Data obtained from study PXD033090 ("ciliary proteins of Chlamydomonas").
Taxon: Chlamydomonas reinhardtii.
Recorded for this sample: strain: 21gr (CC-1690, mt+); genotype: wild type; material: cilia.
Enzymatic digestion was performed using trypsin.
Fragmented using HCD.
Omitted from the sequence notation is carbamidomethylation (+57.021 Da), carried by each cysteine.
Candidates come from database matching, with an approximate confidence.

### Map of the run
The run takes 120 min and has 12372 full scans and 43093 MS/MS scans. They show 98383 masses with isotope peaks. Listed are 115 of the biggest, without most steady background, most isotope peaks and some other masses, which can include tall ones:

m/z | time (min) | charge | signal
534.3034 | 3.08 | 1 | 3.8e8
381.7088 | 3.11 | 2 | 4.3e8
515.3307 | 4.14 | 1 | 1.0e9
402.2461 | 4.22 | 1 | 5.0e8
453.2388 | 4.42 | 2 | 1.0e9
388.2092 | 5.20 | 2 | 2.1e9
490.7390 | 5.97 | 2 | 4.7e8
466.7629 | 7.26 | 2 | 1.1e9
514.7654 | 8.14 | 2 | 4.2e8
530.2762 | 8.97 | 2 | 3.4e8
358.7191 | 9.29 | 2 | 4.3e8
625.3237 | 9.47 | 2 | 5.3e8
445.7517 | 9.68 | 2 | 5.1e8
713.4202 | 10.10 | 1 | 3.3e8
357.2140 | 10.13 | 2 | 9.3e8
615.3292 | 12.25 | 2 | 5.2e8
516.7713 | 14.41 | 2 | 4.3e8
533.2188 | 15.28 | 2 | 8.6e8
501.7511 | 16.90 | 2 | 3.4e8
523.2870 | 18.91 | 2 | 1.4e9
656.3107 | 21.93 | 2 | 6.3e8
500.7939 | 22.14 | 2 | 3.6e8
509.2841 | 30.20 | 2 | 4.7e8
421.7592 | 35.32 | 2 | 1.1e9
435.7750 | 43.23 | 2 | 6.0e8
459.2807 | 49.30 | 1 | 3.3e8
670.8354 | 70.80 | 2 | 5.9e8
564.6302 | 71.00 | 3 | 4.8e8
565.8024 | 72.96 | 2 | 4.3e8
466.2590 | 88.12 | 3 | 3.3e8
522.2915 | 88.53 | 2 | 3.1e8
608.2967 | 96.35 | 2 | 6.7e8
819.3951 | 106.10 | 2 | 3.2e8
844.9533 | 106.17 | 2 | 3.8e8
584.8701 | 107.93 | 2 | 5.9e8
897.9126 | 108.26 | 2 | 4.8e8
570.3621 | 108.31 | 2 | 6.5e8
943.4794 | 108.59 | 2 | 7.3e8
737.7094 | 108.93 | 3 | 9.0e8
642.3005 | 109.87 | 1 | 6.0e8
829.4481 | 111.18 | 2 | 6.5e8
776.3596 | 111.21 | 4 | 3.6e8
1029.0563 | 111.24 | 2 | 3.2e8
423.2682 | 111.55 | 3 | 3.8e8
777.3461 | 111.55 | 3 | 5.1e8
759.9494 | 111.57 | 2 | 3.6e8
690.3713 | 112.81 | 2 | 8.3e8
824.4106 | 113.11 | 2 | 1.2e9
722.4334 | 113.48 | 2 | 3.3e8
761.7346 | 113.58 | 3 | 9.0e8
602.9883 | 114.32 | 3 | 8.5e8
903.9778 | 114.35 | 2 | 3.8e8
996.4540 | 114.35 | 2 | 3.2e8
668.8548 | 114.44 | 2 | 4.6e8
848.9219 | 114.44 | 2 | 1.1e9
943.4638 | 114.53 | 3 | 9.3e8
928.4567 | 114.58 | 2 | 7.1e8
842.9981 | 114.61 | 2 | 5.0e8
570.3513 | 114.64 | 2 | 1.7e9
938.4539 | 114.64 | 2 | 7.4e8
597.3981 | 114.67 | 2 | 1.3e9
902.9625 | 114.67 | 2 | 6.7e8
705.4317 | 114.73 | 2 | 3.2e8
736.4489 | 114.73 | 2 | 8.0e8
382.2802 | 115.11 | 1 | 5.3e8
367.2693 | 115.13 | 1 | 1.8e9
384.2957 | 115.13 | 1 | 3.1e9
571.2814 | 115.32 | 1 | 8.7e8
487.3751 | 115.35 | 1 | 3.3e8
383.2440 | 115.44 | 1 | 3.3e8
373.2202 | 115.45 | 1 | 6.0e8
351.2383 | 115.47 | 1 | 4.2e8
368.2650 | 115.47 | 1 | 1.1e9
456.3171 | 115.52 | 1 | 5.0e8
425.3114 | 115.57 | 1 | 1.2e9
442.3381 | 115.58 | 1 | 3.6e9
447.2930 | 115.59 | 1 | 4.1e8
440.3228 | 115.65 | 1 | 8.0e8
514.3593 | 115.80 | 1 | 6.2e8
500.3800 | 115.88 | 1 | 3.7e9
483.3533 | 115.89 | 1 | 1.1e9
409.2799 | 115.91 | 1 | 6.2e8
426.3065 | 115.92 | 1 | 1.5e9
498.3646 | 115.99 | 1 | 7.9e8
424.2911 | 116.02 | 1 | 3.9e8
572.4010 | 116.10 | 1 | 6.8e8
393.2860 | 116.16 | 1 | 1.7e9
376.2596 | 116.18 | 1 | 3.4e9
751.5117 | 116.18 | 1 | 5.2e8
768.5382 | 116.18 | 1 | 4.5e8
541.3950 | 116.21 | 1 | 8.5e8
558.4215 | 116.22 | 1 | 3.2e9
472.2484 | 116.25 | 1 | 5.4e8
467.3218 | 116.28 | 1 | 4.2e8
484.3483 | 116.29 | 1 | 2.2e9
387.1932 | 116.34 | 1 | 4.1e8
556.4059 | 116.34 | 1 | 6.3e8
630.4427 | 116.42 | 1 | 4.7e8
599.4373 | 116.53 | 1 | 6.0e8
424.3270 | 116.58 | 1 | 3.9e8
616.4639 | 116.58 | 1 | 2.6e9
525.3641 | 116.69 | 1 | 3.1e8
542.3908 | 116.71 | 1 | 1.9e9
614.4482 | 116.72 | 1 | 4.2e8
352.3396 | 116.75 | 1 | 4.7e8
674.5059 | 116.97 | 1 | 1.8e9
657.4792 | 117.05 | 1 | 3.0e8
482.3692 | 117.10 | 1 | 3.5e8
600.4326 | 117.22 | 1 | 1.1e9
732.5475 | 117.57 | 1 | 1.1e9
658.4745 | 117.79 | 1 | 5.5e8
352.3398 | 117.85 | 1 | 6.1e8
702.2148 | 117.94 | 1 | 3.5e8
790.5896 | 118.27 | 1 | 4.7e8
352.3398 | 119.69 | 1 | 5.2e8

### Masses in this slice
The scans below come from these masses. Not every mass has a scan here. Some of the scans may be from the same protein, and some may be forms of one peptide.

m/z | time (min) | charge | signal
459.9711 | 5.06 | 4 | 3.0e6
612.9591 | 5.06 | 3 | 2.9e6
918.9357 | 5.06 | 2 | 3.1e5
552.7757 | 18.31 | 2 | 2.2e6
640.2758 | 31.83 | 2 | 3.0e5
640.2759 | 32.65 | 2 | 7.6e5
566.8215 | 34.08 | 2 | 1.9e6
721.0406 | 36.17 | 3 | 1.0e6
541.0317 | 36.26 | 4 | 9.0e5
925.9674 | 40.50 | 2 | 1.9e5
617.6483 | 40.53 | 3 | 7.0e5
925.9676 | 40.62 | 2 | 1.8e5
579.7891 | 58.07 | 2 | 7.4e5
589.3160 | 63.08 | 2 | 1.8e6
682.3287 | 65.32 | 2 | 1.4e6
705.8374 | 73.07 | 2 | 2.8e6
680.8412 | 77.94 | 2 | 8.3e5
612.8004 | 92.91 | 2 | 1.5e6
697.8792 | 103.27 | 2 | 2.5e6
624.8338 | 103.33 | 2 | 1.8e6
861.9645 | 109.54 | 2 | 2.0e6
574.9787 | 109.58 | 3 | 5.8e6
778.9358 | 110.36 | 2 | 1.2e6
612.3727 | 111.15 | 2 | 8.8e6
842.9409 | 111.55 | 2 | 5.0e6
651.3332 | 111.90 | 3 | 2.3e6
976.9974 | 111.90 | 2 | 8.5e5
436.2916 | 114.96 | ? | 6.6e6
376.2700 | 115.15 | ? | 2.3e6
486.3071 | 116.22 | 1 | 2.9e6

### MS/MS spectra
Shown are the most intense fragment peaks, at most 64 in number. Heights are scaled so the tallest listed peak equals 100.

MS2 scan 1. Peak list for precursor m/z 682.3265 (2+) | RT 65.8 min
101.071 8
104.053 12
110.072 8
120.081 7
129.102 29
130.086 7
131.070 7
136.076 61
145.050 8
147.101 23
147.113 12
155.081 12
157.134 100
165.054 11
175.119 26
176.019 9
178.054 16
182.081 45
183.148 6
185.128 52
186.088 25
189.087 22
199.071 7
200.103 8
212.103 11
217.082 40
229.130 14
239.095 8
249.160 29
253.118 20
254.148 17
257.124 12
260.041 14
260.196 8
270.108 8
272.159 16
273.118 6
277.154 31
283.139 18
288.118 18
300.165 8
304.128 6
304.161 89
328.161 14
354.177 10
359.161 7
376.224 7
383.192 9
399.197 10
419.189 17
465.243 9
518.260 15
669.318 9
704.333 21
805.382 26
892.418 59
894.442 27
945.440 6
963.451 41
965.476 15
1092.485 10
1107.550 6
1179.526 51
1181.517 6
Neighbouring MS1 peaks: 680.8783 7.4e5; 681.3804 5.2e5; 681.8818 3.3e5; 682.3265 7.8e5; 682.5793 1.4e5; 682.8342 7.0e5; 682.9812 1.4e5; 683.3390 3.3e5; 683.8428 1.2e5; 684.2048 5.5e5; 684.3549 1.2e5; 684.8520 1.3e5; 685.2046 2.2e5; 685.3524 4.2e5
Peptide: ALSEASTWVDER, confident
Protein: AAA+ ATPase domain-containing protein (CHLRE_02g107050v5, A0A2K3E2P7)
Fragment matches:
- 157.134: a2
- 175.119: y1
- 185.128: b2
- 189.087: ST internal
- 199.071: SE-H2O internal
- 217.082: SE internal
- 254.148: b3-H2O
- 270.108: SEA-H2O internal
- 272.159: b3
- 288.118: SEA internal
- 304.161: y2
- 383.192: b4-H2O
- 419.189: y3
- 518.260: y4
- 704.333: y5
- 805.382: y6
- 892.418: y7
- 945.440: y8-H2O
- 963.451: y8
- 1092.485: y9
- 1179.526: y10

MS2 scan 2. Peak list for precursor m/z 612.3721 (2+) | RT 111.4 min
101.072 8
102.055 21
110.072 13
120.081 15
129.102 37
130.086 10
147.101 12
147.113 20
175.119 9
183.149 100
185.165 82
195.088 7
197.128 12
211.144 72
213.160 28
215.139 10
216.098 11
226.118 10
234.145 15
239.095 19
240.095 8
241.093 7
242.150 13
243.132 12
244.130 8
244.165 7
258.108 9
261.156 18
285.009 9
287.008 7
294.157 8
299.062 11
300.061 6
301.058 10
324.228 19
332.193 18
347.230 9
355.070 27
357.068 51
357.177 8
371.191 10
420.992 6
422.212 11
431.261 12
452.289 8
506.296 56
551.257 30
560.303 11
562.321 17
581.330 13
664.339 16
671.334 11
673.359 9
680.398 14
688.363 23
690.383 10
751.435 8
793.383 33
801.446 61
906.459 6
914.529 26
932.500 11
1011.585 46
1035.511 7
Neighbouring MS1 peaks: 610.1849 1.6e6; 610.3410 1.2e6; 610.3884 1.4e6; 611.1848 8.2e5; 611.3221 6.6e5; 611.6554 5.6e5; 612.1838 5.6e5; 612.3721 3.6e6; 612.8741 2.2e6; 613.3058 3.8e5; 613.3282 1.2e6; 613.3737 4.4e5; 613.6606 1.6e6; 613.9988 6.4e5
Peptide: VLPLLQEVANK, confident
Protein: AAA+ ATPase domain-containing protein (CHLRE_02g107050v5, A0A2K3E2P7)
Fragment matches:
- 101.072: imm(Q)
- 102.055: imm(E)
- 129.102: y1-H2O
- 130.086: y1-NH3
- 147.113: y1
- 185.165: a2
- 213.160: b2
- 244.130: y2-NH3
- 261.156: y2
- 324.228: LPL internal
- 332.193: y3
- 357.177: QEV internal
- 371.191: LQE internal
- 431.261: y4
- 452.289: PLLQ internal
- 506.296: y9++
- 560.303: y5
- 581.330: PLLQE internal
- 671.334: y6-NH3
- 680.398: PLLQEV internal
- 688.363: y6
- 801.446: y7
- 914.529: y8
- 1011.585: y9

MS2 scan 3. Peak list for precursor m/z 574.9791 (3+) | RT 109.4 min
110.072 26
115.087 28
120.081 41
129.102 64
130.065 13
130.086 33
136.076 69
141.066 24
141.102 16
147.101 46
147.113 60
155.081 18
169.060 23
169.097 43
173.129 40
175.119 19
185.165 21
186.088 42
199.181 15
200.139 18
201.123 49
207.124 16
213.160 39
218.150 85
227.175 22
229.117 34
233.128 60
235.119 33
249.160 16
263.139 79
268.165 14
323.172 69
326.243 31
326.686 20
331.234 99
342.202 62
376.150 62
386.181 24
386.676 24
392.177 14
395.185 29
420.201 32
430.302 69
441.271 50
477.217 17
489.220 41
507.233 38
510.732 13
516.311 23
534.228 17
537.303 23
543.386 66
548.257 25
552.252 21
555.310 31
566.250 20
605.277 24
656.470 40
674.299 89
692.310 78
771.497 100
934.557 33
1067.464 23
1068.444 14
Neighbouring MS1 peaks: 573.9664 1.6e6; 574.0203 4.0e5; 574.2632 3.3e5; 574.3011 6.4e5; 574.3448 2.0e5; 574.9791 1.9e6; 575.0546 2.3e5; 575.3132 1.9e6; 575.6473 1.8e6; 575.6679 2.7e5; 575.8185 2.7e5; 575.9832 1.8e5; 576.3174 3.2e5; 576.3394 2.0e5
Peptide: ANPHGAGSPYDLLVLAK, confident
Protein: AAA+ ATPase domain-containing protein (CHLRE_02g107050v5, A0A2K3E2P7)
Fragment matches:
- 110.072: imm(H)
- 129.102: y1-H2O
- 130.086: y1-NH3
- 136.076: imm(Y)
- 147.113: y1
- 169.060: b2-NH3
- 185.165: LV-CO internal
- 186.088: b2
- 199.181: LL-CO internal
- 200.139: y2-H2O
- 201.123: y2-NH3
- 207.124: PH-CO internal
- 213.160: LV internal
- 218.150: y2
- 227.175: LL internal
- 229.117: DL internal
- 235.119: PH internal
- 326.243: LLV internal
- 331.234: y3
- 342.202: DLL internal
- 376.150: PYD internal
- 386.181: b9-H2O++
- 386.676: b9-NH3++
- 395.185: b9++
- 420.201: b4
- 430.302: y4
- 441.271: DLLV internal
- 477.217: b5
- 507.233: PHGAGS internal
- 516.311: y9++
- 534.228: b11++
- 543.386: y5
- 548.257: b6
- 605.277: b7
- 656.470: y6
- 674.299: b8-H2O
- 692.310: b8
- 771.497: y7
- 934.557: y8
- 1067.464: b11

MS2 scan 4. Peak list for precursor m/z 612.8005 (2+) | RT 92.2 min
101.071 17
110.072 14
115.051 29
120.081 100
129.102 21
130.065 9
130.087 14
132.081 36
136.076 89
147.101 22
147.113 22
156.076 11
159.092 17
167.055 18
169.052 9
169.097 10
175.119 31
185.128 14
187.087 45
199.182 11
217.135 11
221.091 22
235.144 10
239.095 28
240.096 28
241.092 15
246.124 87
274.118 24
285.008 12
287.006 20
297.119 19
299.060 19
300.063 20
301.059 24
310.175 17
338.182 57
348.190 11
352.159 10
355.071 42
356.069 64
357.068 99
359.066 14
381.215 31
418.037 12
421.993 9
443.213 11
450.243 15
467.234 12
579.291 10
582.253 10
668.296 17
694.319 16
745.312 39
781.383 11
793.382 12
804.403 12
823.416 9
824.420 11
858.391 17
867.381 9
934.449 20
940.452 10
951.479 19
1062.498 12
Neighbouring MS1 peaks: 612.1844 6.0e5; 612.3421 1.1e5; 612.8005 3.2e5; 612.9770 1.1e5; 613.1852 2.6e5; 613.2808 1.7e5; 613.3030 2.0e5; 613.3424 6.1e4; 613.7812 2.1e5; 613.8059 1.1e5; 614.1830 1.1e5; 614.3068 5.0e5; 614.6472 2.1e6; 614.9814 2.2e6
Peptide: SWQDDLVAYK, confident
Protein: AAA+ ATPase domain-containing protein (CHLRE_02g107050v5, A0A2K3E2P7)
Fragment matches:
- 101.071: imm(Q)
- 129.102: y1-H2O
- 130.087: y1-NH3
- 136.076: imm(Y)
- 147.113: y1
- 159.092: imm(W)
- 246.124: a2
- 274.118: b2
- 310.175: y2
- 381.215: y3
- 443.213: DDLV internal
- 467.234: y8-H2O++
- 745.312: b6
- 823.416: y7
- 934.449: y8-NH3
- 951.479: y8

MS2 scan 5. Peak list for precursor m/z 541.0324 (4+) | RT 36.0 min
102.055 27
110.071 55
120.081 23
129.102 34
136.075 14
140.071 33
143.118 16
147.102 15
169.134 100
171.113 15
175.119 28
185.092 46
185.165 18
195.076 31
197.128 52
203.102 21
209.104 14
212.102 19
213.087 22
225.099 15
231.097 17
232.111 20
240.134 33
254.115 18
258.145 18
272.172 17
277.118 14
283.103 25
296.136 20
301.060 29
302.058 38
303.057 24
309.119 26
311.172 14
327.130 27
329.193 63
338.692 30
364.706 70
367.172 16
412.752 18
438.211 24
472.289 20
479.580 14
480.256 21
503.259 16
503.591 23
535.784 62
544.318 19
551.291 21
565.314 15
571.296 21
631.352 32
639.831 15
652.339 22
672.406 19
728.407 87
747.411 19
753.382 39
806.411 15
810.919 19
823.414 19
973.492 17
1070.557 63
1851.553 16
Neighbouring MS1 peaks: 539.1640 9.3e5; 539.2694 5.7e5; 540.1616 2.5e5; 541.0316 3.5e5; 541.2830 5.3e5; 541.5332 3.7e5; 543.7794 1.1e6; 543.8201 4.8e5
Peptide: ETNPVLAASHAPSSAPSSKPGR, confident
Protein: AAA+ ATPase domain-containing protein (CHLRE_02g107050v5, A0A2K3E2P7)
Fragment matches:
- 102.055: a1
- 110.071: imm(H)
- 175.119: y1
- 203.102: a2
- 213.087: b2-H2O
- 231.097: b2
- 296.136: ASH internal
- 311.172: NPV internal
- 327.130: b3-H2O
- 329.193: y3
- 364.706: y7++
- 367.172: AASH internal
- 479.580: y15+++
- 503.259: y16+++
- 503.591: y16+++ isotope
- 535.784: y11++
- 544.318: y5
- 571.296: y12++
- 631.352: y6
- 639.831: y13++
- 728.407: y7
- 810.919: y17++
- 1070.557: y11

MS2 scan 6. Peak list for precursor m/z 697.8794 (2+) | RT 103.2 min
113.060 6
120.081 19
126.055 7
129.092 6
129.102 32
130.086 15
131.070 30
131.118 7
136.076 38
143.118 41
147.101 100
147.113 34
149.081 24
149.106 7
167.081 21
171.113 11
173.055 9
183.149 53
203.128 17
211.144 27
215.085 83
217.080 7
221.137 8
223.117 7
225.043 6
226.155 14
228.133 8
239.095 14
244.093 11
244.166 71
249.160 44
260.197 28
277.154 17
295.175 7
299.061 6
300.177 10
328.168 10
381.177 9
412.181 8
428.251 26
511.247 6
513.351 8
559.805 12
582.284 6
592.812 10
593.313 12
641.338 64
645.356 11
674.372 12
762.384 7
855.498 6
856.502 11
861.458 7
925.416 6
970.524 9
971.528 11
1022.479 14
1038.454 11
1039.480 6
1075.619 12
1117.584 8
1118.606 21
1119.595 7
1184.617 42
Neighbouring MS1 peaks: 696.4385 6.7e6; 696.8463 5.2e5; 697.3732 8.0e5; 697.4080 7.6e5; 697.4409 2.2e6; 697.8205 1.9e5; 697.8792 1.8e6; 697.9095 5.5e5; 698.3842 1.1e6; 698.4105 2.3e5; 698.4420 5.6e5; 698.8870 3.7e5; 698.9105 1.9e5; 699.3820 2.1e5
Peptide: LPPADQVALDDLK, probable
Protein: AAA+ ATPase domain-containing protein (CHLRE_02g107050v5, A0A2K3E2P7)
Fragment matches:
- 129.102: y1-H2O
- 130.086: y1-NH3
- 147.113: y1
- 183.149: a2
- 211.144: b2
- 260.197: y2
- 381.177: PPAD internal
- 412.181: PADQ internal
- 511.247: PADQV internal
- 582.284: PADQVA internal
- 592.812: y11++
- 593.313: y11++ isotope
- 641.338: y12++
- 674.372: y6
- 1184.617: y11

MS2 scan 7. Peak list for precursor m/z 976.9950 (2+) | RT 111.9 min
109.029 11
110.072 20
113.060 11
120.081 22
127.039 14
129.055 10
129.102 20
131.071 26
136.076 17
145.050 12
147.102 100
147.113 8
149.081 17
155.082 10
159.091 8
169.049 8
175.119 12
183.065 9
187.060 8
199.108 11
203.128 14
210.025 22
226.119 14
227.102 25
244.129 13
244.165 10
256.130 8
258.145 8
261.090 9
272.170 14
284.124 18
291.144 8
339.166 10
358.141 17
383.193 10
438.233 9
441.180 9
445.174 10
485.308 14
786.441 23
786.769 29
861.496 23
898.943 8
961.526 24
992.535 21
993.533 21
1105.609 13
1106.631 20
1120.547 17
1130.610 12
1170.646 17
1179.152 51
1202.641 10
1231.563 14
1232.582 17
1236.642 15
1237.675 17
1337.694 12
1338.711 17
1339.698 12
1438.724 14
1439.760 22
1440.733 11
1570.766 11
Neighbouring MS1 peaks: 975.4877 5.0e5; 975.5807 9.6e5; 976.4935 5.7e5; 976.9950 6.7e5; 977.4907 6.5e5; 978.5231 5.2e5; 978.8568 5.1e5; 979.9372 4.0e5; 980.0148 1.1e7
Peptide: VGPEMTTMLMGYRPLQK with an M+1 precursor, confident
Protein: AAA+ ATPase domain-containing protein (CHLRE_02g107050v5, A0A2K3E2P7)
Fragment matches:
- 129.102: a2
- 136.076: imm(Y)
- 147.113: y1
- 258.145: y2-NH3
- 383.193: b4
- 485.308: y4
- 861.496: y7
- 992.535: y8
- 993.533: y8 isotope
- 1105.609: y9
- 1236.642: y10
- 1337.694: y11

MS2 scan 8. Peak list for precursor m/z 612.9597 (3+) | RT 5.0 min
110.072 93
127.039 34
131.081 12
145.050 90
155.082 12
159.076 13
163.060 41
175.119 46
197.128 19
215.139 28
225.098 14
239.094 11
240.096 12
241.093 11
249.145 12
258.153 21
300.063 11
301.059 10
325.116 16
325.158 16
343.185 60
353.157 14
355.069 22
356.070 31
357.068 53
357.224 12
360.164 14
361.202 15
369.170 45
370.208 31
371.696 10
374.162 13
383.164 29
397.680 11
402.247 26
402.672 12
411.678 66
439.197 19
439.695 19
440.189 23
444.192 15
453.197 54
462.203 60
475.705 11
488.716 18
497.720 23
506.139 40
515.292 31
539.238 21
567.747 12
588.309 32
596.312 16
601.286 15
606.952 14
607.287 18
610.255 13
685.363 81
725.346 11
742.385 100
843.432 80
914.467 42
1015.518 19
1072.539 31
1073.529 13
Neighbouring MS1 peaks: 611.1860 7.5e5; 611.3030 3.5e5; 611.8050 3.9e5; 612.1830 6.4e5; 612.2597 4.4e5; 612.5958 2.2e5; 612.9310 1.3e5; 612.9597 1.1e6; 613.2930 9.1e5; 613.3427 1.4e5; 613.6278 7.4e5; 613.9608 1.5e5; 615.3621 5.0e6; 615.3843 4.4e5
Peptide: AGSHTSSHGTATGPGEQVR, confident
Protein: Uncharacterized protein (CHLRE_16g674600v5, A0A2K3CVH4)
Fragment matches:
- 110.072: imm(H)
- 131.081: GT-CO internal
- 155.082: GP internal
- 159.076: GT internal
- 175.119: y1
- 225.098: SH internal
- 343.185: y6++
- 353.157: b4
- 371.696: y7++
- 374.162: b8-H2O++
- 383.164: b8++
- 402.247: y3
- 402.672: b9-H2O++
- 411.678: b9++
- 453.197: b10-H2O++
- 462.203: b10++
- 488.716: b11-H2O++
- 497.720: b11++
- 539.238: b12-H2O++
- 567.747: b13-H2O++
- 588.309: y5
- 606.952: parent-H2O+++
- 607.287: parent-NH3+++
- 610.255: b7-H2O
- 685.363: y6
- 742.385: y7
- 843.432: y8
- 914.467: y9
- 1015.518: y10
- 1072.539: y11

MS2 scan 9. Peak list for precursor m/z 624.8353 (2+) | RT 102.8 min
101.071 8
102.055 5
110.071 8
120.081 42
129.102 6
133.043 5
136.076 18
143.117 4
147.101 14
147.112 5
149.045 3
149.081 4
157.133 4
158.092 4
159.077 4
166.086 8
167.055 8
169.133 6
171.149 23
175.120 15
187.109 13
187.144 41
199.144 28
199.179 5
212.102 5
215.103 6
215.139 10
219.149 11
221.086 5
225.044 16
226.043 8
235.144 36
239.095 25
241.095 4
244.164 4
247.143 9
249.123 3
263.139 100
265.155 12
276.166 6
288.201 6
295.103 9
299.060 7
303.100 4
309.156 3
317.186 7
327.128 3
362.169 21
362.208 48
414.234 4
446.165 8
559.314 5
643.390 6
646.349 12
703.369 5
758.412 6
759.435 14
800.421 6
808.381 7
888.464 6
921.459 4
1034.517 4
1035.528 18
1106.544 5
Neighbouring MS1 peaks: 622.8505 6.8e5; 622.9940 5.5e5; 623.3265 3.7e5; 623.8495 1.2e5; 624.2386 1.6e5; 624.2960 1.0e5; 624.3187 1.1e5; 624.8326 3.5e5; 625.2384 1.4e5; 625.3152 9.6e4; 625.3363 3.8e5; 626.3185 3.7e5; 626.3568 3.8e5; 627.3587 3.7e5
Peptide: TLFEDNQLLR, confident
Protein: Uncharacterized protein (CHLRE_16g674600v5, A0A2K3CVH4)
Fragment matches:
- 101.071: imm(Q)
- 102.055: imm(E)
- 120.081: imm(F)
- 158.092: y1-NH3
- 175.120: y1
- 187.144: a2
- 215.139: b2
- 288.201: y2
- 362.208: b3
- 643.390: y5
- 758.412: y6
- 1034.517: y8

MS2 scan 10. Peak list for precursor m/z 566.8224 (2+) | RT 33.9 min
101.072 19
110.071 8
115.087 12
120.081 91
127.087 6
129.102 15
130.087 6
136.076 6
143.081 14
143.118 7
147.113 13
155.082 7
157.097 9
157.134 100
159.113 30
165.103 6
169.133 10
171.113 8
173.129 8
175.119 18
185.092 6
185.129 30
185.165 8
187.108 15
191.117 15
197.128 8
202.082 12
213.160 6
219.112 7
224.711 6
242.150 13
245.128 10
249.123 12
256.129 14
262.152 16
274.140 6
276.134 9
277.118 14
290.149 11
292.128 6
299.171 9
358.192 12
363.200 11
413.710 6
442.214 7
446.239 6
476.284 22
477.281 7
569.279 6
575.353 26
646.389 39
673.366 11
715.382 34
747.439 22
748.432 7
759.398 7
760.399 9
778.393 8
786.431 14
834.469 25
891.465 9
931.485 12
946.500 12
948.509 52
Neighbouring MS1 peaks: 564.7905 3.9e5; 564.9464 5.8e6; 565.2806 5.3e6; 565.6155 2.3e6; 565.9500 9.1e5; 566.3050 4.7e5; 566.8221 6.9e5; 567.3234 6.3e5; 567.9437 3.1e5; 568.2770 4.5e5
Peptide: AINSTAVLTSR, confident
Protein: Uncharacterized protein (CHLRE_16g674600v5, A0A2K3CVH4)
Fragment matches:
- 157.134: a2
- 175.119: y1
- 185.129: b2
- 245.128: y2-NH3
- 262.152: y2
- 299.171: b3
- 363.200: y3
- 476.284: y4
- 575.353: y5
- 646.389: y6
- 747.439: y7
- 834.469: y8
- 931.485: y9-NH3
- 948.509: y9

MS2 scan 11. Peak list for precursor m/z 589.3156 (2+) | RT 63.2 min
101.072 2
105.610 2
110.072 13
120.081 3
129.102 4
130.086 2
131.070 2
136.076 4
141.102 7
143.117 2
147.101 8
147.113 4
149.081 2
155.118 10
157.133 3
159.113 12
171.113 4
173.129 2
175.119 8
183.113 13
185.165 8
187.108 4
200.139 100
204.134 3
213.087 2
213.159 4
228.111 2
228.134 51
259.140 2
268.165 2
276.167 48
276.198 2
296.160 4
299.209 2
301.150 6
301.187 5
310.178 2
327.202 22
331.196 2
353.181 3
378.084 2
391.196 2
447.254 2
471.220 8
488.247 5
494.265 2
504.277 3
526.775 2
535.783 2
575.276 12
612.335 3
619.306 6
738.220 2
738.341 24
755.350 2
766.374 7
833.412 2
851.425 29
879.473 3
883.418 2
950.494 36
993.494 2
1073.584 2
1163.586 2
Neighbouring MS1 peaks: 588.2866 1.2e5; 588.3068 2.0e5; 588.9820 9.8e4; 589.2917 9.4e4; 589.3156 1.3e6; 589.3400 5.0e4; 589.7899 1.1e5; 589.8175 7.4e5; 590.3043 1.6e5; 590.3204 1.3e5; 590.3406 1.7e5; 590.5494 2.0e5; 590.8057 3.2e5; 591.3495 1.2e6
Peptide: no peptide assigned

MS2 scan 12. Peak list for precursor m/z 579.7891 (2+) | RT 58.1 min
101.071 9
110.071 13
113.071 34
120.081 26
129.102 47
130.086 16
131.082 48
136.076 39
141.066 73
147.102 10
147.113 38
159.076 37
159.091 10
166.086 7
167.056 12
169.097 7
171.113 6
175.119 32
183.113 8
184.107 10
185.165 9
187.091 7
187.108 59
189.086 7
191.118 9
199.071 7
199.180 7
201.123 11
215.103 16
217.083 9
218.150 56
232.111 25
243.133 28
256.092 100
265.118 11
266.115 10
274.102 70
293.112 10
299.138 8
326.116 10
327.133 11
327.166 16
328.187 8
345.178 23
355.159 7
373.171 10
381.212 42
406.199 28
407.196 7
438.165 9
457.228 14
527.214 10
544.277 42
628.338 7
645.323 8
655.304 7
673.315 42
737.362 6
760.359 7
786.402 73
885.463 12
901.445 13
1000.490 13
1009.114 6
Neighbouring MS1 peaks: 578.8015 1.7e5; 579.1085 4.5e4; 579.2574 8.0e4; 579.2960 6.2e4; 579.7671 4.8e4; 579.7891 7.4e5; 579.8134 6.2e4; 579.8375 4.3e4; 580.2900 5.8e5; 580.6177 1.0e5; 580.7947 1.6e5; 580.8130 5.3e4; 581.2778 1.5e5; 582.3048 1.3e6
Peptide: GTDVIEYYAK, confident
Protein: AAA+ ATPase domain-containing protein (CHLRE_02g107050v5, A0A2K3E2P7)
Fragment matches:
- 129.102: y1-H2O
- 130.086: y1-NH3
- 131.082: a2
- 136.076: imm(Y)
- 141.066: b2-H2O
- 147.113: y1
- 159.076: b2
- 187.108: DV-CO internal
- 189.086: TD-CO internal
- 199.071: TD-H2O internal
- 201.123: y2-NH3
- 215.103: DV internal
- 217.083: TD internal
- 218.150: y2
- 243.133: IE internal
- 256.092: b3-H2O
- 265.118: EY-CO internal
- 274.102: b3
- 293.112: EY internal
- 299.138: YY-CO internal
- 327.133: YY internal
- 328.187: DVI internal
- 345.178: a4
- 355.159: b4-H2O
- 373.171: b4
- 381.212: y3
- 406.199: IEY internal
- 457.228: DVIE internal
- 527.214: EYYA internal
- 544.277: y4
- 655.304: y5-H2O
- 673.315: y5
- 760.359: b7-H2O
- 786.402: y6
- 885.463: y7
- 1000.490: y8

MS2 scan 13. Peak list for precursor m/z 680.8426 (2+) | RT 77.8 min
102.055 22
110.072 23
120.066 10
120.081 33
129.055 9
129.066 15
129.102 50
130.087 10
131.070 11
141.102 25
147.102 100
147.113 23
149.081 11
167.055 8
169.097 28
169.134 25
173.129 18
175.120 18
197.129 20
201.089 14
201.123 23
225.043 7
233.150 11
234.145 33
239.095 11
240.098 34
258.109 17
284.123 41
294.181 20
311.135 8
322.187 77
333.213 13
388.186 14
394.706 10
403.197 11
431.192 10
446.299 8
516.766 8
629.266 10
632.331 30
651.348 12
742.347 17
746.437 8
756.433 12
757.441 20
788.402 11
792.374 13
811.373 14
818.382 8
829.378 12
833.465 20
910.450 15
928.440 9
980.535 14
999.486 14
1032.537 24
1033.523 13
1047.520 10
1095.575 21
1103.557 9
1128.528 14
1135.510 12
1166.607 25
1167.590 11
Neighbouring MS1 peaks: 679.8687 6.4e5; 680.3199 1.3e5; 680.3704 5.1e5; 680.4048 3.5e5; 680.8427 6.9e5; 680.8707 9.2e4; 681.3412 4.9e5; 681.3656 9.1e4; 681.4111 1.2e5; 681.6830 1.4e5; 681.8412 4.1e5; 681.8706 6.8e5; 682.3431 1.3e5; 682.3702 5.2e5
Peptide: EQAPFHTIDFR, likely
Protein: Uncharacterized protein (CHLRE_16g674600v5, A0A2K3CVH4), if the peptide is right
Fragment matches:
- 102.055: a1
- 110.072: imm(H)
- 120.081: imm(F)
- 175.120: y1
- 240.098: b2-H2O
- 258.109: b2
- 311.135: b3-H2O
- 322.187: y2
- 394.706: y6++
- 516.766: y8++
- 651.348: y5
- 788.402: y6
- 811.373: b7
- 1032.537: y8
- 1103.557: y9

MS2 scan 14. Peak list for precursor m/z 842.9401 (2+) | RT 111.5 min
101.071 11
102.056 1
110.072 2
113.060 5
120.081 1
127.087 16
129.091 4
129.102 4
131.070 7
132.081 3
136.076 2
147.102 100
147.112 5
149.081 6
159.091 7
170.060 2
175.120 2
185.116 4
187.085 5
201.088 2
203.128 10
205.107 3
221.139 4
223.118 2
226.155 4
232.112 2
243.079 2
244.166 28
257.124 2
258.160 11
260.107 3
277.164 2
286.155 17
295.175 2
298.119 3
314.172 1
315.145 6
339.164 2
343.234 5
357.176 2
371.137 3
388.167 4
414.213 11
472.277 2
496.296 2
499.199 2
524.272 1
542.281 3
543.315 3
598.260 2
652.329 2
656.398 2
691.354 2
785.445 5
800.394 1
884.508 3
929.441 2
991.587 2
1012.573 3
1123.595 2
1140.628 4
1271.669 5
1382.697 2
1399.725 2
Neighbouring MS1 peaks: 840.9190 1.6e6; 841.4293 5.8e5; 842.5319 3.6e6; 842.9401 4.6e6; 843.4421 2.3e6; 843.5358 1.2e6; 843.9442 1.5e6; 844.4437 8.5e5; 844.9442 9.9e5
Peptide: VWQMQQVELAEVPK, confident
Protein: AAA+ ATPase domain-containing protein (CHLRE_02g107050v5, A0A2K3E2P7)
Fragment matches:
- 101.071: imm(Q)
- 102.056: imm(E)
- 129.102: y1-H2O
- 147.112: y1
- 159.091: imm(W)
- 226.155: y2-H2O
- 244.166: y2
- 258.160: a2
- 286.155: b2
- 314.172: ELA internal
- 339.164: QVE-H2O internal
- 343.234: y3
- 357.176: QVE internal
- 388.167: QMQ internal
- 414.213: b3
- 472.277: y4
- 543.315: y5
- 656.398: y6
- 785.445: y7
- 884.508: y8
- 1012.573: y9
- 1123.595: y10-NH3
- 1140.628: y10
- 1271.669: y11
- 1382.697: y12-NH3
- 1399.725: y12

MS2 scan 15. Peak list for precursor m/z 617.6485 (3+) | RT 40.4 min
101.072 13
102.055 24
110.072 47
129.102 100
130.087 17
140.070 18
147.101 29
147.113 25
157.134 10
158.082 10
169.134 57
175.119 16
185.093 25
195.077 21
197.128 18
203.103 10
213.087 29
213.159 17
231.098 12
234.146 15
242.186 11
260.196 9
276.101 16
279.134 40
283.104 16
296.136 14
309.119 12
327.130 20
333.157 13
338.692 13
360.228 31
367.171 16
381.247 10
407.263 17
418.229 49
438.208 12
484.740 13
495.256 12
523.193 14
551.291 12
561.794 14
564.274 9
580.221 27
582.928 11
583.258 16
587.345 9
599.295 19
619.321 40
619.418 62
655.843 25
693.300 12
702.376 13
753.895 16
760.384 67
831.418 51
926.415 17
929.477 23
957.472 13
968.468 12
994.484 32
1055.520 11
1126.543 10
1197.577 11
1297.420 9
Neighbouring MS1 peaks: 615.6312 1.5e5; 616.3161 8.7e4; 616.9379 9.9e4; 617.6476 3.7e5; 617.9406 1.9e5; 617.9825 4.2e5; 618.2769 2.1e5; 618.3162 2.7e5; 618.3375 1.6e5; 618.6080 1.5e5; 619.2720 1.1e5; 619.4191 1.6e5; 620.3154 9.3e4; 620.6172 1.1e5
Against scan 5, this peptide measures about 310.18 Da lighter. Shared peaks include scan 5's b2. Shifted by that mass, divided by the ion's charge: that scan's y5 to 234.146 (y2 here), y7 to 418.229 (y4 here), y11 to 760.384 (y8 here), y13++ to 484.740 (y10++ here), y17++ to 655.843 (y14++ here).
Peptide: ETNPVLAASHAPSSAPSSK, confident
Protein: AAA+ ATPase domain-containing protein (CHLRE_02g107050v5, A0A2K3E2P7)
Fragment matches:
- 102.055: a1
- 110.072: imm(H)
- 129.102: y1-H2O
- 130.087: y1-NH3
- 147.113: y1
- 203.103: a2
- 213.087: b2-H2O
- 231.098: b2
- 234.146: y2
- 296.136: ASH internal
- 327.130: b3-H2O
- 367.171: AASH internal
- 381.247: PVLA internal
- 418.229: y4
- 484.740: y10++
- 599.295: y13++
- 655.843: y14++
- 753.895: y16++
- 760.384: y8
- 831.418: y9
- 968.468: y10
- 1055.520: y11
- 1126.543: y12
- 1197.577: y13

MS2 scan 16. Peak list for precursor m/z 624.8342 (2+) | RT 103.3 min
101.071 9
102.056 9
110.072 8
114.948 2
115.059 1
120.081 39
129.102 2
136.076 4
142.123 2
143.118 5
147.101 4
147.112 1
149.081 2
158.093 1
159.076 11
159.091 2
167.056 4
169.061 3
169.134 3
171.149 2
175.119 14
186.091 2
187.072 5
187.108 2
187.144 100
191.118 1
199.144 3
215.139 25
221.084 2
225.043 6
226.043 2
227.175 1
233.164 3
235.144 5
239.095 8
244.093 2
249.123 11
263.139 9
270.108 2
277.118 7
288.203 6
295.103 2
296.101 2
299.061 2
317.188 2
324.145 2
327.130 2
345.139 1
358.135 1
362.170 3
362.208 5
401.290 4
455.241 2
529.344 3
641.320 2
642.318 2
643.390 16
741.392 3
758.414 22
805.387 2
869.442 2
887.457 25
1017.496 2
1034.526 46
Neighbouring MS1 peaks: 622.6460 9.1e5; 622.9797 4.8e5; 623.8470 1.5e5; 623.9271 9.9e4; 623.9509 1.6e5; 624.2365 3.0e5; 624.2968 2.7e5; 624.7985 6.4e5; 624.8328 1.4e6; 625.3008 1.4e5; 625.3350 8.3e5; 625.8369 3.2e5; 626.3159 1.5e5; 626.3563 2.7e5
Same precursor as scan 9. Recurring here: scan 9's b2, b3, y1, y2, y5, y6 and y8.
Peptide: TLFEDNQLLR, confident
Protein: Uncharacterized protein (CHLRE_16g674600v5, A0A2K3CVH4)
Fragment matches:
- 101.071: imm(Q)
- 102.056: imm(E)
- 120.081: imm(F)
- 158.093: y1-NH3
- 175.119: y1
- 187.144: a2
- 215.139: b2
- 227.175: LL internal
- 249.123: FE-CO internal
- 277.118: FE internal
- 288.203: y2
- 358.135: DNQ internal
- 362.208: b3
- 401.290: y3
- 529.344: y4
- 643.390: y5
- 741.392: y6-NH3
- 758.414: y6
- 869.442: y7-H2O
- 887.457: y7
- 1017.496: y8-NH3
- 1034.526: y8

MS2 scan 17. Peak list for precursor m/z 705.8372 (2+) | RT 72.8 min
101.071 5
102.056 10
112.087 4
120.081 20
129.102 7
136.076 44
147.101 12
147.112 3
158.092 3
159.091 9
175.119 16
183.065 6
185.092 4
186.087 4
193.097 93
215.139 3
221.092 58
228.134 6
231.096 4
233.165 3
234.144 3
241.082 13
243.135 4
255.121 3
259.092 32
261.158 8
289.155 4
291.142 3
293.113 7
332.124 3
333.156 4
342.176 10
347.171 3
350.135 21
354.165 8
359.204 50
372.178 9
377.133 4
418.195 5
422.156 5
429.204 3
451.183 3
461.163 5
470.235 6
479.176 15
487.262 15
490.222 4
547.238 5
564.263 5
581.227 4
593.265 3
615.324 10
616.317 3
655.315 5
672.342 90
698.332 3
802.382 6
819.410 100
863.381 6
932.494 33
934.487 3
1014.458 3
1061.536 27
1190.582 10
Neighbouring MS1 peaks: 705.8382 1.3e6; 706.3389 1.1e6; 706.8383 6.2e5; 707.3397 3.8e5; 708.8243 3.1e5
Peptide: GYEELFGQQPSR, confident
Protein: AAA+ ATPase domain-containing protein (CHLRE_02g107050v5, A0A2K3E2P7)
Fragment matches:
- 101.071: imm(Q)
- 102.056: imm(E)
- 112.087: imm(R-NH3)
- 120.081: imm(F)
- 136.076: imm(Y)
- 158.092: y1-NH3
- 175.119: y1
- 185.092: PS internal
- 186.087: GQ internal
- 193.097: a2
- 215.139: EL-CO internal
- 221.092: b2
- 231.096: EE-CO internal
- 233.165: LF-CO internal
- 241.082: EE-H2O internal
- 243.135: EL internal
- 259.092: EE internal
- 261.158: LF internal
- 293.113: YE internal
- 332.124: b3-H2O
- 333.156: FGQ internal
- 342.176: y3-NH3
- 350.135: b3
- 354.165: EEL-H2O internal
- 359.204: y3
- 372.178: EEL internal
- 422.156: YEE internal
- 451.183: a4
- 461.163: b4-H2O
- 470.235: y4-NH3
- 479.176: b4
- 487.262: y4
- 615.324: y5
- 655.315: y6-NH3
- 672.342: y6
- 802.382: y7-NH3
- 819.410: y7
- 932.494: y8
- 1061.536: y9
- 1190.582: y10

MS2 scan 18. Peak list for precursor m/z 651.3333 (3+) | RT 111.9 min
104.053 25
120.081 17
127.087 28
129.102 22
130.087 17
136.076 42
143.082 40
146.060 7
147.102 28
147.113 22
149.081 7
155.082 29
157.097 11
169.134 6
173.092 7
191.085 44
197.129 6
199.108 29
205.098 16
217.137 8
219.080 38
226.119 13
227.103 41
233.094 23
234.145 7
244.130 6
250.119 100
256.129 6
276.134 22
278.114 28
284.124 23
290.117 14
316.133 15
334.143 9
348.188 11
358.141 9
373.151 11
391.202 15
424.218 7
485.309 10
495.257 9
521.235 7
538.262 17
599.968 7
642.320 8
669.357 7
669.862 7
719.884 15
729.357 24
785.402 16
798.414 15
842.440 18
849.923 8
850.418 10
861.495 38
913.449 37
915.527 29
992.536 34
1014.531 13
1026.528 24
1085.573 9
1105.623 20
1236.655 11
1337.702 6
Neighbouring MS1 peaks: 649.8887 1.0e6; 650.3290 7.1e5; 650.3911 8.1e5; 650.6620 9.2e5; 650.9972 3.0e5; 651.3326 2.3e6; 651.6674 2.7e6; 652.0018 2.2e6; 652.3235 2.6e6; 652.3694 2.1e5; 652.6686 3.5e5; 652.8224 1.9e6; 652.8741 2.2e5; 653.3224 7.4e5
Peptide: VGPEMTTMLMGYRPLQK, confident
Protein: AAA+ ATPase domain-containing protein (CHLRE_02g107050v5, A0A2K3E2P7)
Fragment matches:
- 104.053: imm(M)
- 129.102: a2
- 130.087: y1-NH3
- 136.076: imm(Y)
- 147.113: y1
- 157.097: b2
- 284.124: GPE internal
- 316.133: MTT-H2O internal
- 334.143: MTT internal
- 358.141: PEM internal
- 485.309: y4
- 669.357: y11++
- 669.862: y11++ isotope
- 719.884: y12++
- 785.402: y13++
- 849.923: y14++
- 850.418: y14++ isotope
- 861.495: y7
- 992.536: y8
- 1105.623: y9
- 1236.655: y10
- 1337.702: y11
Likely also present: SMATALSFFNSK [z=2] - b2 219.080, y2 234.145, b3 290.117, y3 348.188, y4 495.257, y6 729.357, y7 842.440, y9 1014.531

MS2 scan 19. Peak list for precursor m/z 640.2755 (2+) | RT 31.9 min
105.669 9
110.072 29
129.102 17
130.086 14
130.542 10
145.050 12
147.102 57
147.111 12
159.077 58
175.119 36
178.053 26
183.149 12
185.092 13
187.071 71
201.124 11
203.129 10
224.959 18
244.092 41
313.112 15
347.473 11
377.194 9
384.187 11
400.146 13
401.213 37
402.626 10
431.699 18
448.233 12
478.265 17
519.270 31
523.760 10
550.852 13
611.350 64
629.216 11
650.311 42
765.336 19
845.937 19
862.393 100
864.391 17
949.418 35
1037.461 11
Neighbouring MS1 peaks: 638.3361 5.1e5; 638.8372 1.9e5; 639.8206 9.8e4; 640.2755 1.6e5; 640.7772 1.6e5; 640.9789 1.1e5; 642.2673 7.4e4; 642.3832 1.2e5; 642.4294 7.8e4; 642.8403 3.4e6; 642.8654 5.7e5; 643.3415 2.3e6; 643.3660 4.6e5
Peptide: DAGSSPDMAAAMR, confident
Protein: Uncharacterized protein (CHLRE_16g674600v5, A0A2K3CVH4)
Fragment matches:
- 159.077: a2
- 175.119: y1
- 185.092: SP internal
- 187.071: b2
- 244.092: b3
- 313.112: b4-H2O
- 377.194: y3
- 400.146: b5-H2O
- 431.699: y8++
- 448.233: y4
- 519.270: y5
- 650.311: y6
- 765.336: y7
- 862.393: y8
- 949.418: y9

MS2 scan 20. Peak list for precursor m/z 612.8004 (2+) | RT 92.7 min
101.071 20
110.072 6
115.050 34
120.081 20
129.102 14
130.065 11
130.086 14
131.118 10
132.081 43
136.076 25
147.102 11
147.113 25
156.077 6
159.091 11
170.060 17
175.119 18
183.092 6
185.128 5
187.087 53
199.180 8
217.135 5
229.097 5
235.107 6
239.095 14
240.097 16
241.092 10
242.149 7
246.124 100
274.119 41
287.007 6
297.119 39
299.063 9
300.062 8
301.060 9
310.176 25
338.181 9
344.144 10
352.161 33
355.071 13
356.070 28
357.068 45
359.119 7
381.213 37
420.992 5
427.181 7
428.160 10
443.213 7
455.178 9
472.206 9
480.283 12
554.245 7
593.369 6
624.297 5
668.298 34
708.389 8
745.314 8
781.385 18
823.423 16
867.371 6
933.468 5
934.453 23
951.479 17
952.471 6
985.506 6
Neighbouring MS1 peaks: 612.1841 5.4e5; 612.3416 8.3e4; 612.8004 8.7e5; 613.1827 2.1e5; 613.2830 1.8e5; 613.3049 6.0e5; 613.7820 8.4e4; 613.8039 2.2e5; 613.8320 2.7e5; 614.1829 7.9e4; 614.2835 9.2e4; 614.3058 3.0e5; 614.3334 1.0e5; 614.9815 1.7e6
The same precursor as scan 4. Shared peaks include that scan's b2, b6, y1, y2, y3, y7 and y8.
Peptide: SWQDDLVAYK, confident
Protein: AAA+ ATPase domain-containing protein (CHLRE_02g107050v5, A0A2K3E2P7)
Fragment matches:
- 101.071: imm(Q)
- 129.102: y1-H2O
- 130.086: y1-NH3
- 136.076: imm(Y)
- 147.113: y1
- 159.091: imm(W)
- 246.124: a2
- 274.119: b2
- 310.176: y2
- 344.144: DDL internal
- 359.119: QDD internal
- 381.213: y3
- 443.213: DDLV internal
- 472.206: QDDL internal
- 480.283: y4
- 593.369: y5
- 708.389: y6
- 745.314: b6
- 823.423: y7
- 933.468: y8-H2O
- 934.453: y8-NH3
- 951.479: y8

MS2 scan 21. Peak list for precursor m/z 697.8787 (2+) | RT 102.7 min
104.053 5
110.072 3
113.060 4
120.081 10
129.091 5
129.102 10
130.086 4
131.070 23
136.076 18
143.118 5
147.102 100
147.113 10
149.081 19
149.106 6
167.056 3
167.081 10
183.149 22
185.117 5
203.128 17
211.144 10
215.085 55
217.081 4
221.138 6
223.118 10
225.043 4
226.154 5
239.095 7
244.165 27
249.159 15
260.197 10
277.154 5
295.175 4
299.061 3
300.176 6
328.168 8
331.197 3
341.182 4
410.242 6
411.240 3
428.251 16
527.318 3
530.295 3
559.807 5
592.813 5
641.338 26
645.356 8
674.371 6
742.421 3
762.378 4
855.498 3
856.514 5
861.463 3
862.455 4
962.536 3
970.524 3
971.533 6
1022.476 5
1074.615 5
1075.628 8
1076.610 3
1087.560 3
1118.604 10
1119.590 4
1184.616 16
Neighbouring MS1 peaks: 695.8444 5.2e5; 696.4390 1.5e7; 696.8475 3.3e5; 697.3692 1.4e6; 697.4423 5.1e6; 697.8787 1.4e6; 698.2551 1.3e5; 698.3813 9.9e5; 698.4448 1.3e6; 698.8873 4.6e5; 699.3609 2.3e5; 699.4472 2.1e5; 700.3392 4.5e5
Same precursor as scan 6. Recurring here: scan 6's b2, y1, y2, y6, y11, y11++ and y12++.
Peptide: LPPADQVALDDLK, confident
Protein: AAA+ ATPase domain-containing protein (CHLRE_02g107050v5, A0A2K3E2P7)
Fragment matches:
- 129.102: y1-H2O
- 130.086: y1-NH3
- 147.113: y1
- 183.149: a2
- 211.144: b2
- 260.197: y2
- 592.813: y11++
- 641.338: y12++
- 674.371: y6
- 1087.560: y10
- 1184.616: y11

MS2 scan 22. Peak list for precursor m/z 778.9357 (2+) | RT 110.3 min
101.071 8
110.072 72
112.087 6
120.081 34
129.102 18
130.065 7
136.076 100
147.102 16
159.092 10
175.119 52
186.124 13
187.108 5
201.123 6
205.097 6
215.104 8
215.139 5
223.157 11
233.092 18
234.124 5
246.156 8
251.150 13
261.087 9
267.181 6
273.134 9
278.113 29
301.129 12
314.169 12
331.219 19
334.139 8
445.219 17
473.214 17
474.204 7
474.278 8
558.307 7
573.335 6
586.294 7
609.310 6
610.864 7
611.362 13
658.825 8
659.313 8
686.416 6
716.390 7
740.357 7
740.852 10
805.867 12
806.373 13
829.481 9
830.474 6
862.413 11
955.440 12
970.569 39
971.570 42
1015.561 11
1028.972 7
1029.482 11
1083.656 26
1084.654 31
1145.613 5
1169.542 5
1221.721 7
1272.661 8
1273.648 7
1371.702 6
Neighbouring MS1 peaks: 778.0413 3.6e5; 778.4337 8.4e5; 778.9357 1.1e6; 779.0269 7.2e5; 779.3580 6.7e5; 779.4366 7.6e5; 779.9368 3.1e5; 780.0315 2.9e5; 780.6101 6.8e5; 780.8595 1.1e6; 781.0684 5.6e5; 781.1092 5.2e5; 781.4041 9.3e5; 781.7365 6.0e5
Peptide: ATYHLGNLLVAVER with an M+1 precursor, probable
Protein: AAA+ ATPase domain-containing protein (CHLRE_02g107050v5, A0A2K3E2P7)
Fragment matches:
- 110.072: imm(H)
- 112.087: imm(R-NH3)
- 136.076: imm(Y)
- 175.119: y1
- 445.219: a4
- 473.214: b4
- 558.307: a5
- 573.335: y5
- 586.294: b5
- 610.864: y11++
- 611.362: y11++ isotope
- 686.416: y6
- 970.569: y9
- 971.570: y9 isotope
- 1083.656: y10
- 1084.654: y10 isotope

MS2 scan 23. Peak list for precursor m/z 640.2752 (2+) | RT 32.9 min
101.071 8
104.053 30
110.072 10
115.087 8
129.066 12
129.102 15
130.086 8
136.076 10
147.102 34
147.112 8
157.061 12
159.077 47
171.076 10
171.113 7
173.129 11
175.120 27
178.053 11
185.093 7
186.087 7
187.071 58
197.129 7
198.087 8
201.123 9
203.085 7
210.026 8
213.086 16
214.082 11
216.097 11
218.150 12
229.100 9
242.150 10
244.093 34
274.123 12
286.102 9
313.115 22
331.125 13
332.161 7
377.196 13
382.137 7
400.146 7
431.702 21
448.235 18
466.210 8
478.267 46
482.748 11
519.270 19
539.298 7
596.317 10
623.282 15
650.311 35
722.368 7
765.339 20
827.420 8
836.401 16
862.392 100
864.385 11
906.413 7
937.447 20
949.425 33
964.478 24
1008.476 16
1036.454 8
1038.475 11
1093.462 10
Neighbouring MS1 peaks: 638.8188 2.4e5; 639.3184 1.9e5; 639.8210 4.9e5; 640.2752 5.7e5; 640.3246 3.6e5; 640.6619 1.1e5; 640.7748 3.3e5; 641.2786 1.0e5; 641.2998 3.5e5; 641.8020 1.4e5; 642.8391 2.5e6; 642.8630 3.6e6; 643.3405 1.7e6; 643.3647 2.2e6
Same precursor as scan 19. Recurring here: that scan's y3, y4, y5, y6, y7, y8, y8++ and y9.
Peptide: DAGSSPDMAAAMR, confident
Protein: Uncharacterized protein (CHLRE_16g674600v5, A0A2K3CVH4)
Fragment matches:
- 101.071: AG-CO internal
- 104.053: imm(M)
- 129.066: AG internal
- 159.077: a2
- 175.120: y1
- 185.093: SP internal
- 187.071: b2
- 203.085: MA internal
- 213.086: PD internal
- 216.097: a3
- 244.093: b3
- 274.123: MAA internal
- 313.115: b4-H2O
- 331.125: b4
- 377.196: y3
- 400.146: b5-H2O
- 431.702: y8++
- 448.235: y4
- 466.210: y9-H2O++
- 519.270: y5
- 650.311: y6
- 765.339: y7
- 862.392: y8
- 949.425: y9
- 1036.454: y10

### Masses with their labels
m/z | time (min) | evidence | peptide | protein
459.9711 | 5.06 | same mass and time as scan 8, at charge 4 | AGSHTSSHGTATGPGEQVR | Uncharacterized protein (A0A2K3CVH4)
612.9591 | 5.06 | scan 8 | AGSHTSSHGTATGPGEQVR | Uncharacterized protein (A0A2K3CVH4)
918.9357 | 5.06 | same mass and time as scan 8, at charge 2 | AGSHTSSHGTATGPGEQVR | Uncharacterized protein (A0A2K3CVH4)
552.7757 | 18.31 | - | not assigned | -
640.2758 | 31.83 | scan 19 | DAGSSPDMAAAMR | Uncharacterized protein (A0A2K3CVH4)
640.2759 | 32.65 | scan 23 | DAGSSPDMAAAMR | Uncharacterized protein (A0A2K3CVH4)
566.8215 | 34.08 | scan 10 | AINSTAVLTSR | Uncharacterized protein (A0A2K3CVH4)
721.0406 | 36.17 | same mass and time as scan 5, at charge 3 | ETNPVLAASHAPSSAPSSKPGR | AAA+ ATPase domain-containing protein (A0A2K3E2P7)
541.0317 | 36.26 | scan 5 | ETNPVLAASHAPSSAPSSKPGR | AAA+ ATPase domain-containing protein (A0A2K3E2P7)
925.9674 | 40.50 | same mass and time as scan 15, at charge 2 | ETNPVLAASHAPSSAPSSK | AAA+ ATPase domain-containing protein (A0A2K3E2P7)
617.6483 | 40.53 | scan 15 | ETNPVLAASHAPSSAPSSK | AAA+ ATPase domain-containing protein (A0A2K3E2P7)
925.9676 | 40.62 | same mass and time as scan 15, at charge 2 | ETNPVLAASHAPSSAPSSK | AAA+ ATPase domain-containing protein (A0A2K3E2P7)
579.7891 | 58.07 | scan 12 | GTDVIEYYAK | AAA+ ATPase domain-containing protein (A0A2K3E2P7)
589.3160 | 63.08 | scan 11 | not assigned | -
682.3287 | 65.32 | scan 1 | ALSEASTWVDER | AAA+ ATPase domain-containing protein (A0A2K3E2P7)
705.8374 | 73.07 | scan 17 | GYEELFGQQPSR | AAA+ ATPase domain-containing protein (A0A2K3E2P7)
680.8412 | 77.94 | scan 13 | EQAPFHTIDFR (uncertain) | Uncharacterized protein (A0A2K3CVH4), if the peptide is right
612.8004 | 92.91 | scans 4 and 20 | SWQDDLVAYK | AAA+ ATPase domain-containing protein (A0A2K3E2P7)
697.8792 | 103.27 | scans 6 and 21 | LPPADQVALDDLK | AAA+ ATPase domain-containing protein (A0A2K3E2P7)
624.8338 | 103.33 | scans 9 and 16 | TLFEDNQLLR | Uncharacterized protein (A0A2K3CVH4)
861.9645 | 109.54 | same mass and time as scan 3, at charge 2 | ANPHGAGSPYDLLVLAK | AAA+ ATPase domain-containing protein (A0A2K3E2P7)
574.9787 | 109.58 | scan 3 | ANPHGAGSPYDLLVLAK | AAA+ ATPase domain-containing protein (A0A2K3E2P7)
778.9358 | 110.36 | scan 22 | ATYHLGNLLVAVER with an M+1 precursor | AAA+ ATPase domain-containing protein (A0A2K3E2P7)
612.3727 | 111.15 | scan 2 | VLPLLQEVANK | AAA+ ATPase domain-containing protein (A0A2K3E2P7)
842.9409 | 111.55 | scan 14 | VWQMQQVELAEVPK | AAA+ ATPase domain-containing protein (A0A2K3E2P7)
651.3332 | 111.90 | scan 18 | VGPEMTTMLMGYRPLQK | AAA+ ATPase domain-containing protein (A0A2K3E2P7)
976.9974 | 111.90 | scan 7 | VGPEMTTMLMGYRPLQK with an M+1 precursor | AAA+ ATPase domain-containing protein (A0A2K3E2P7)
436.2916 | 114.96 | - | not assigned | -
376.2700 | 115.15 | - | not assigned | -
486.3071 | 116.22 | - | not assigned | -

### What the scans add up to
- Scans 1, 2, 3, 4, 5, 6, 7, 12, 14, 15, 17, 18, 20, 21 and 22: 12 peptides of AAA+ ATPase domain-containing protein (CHLRE_02g107050v5, A0A2K3E2P7). These scans cover residues 123-132, 147-163, 267-280, 301-314, 340-361, 556-572, 632-641, 745-757, 766-777, 841-852 and 934-944 of its 4185 residues.
- Scans 8, 9, 10, 16, 19 and 23: 4 peptides of Uncharacterized protein (CHLRE_16g674600v5, A0A2K3CVH4). These scans cover residues 157-166, 206-218 and 455-484 of its 652 residues. Scan 13 may belong here too.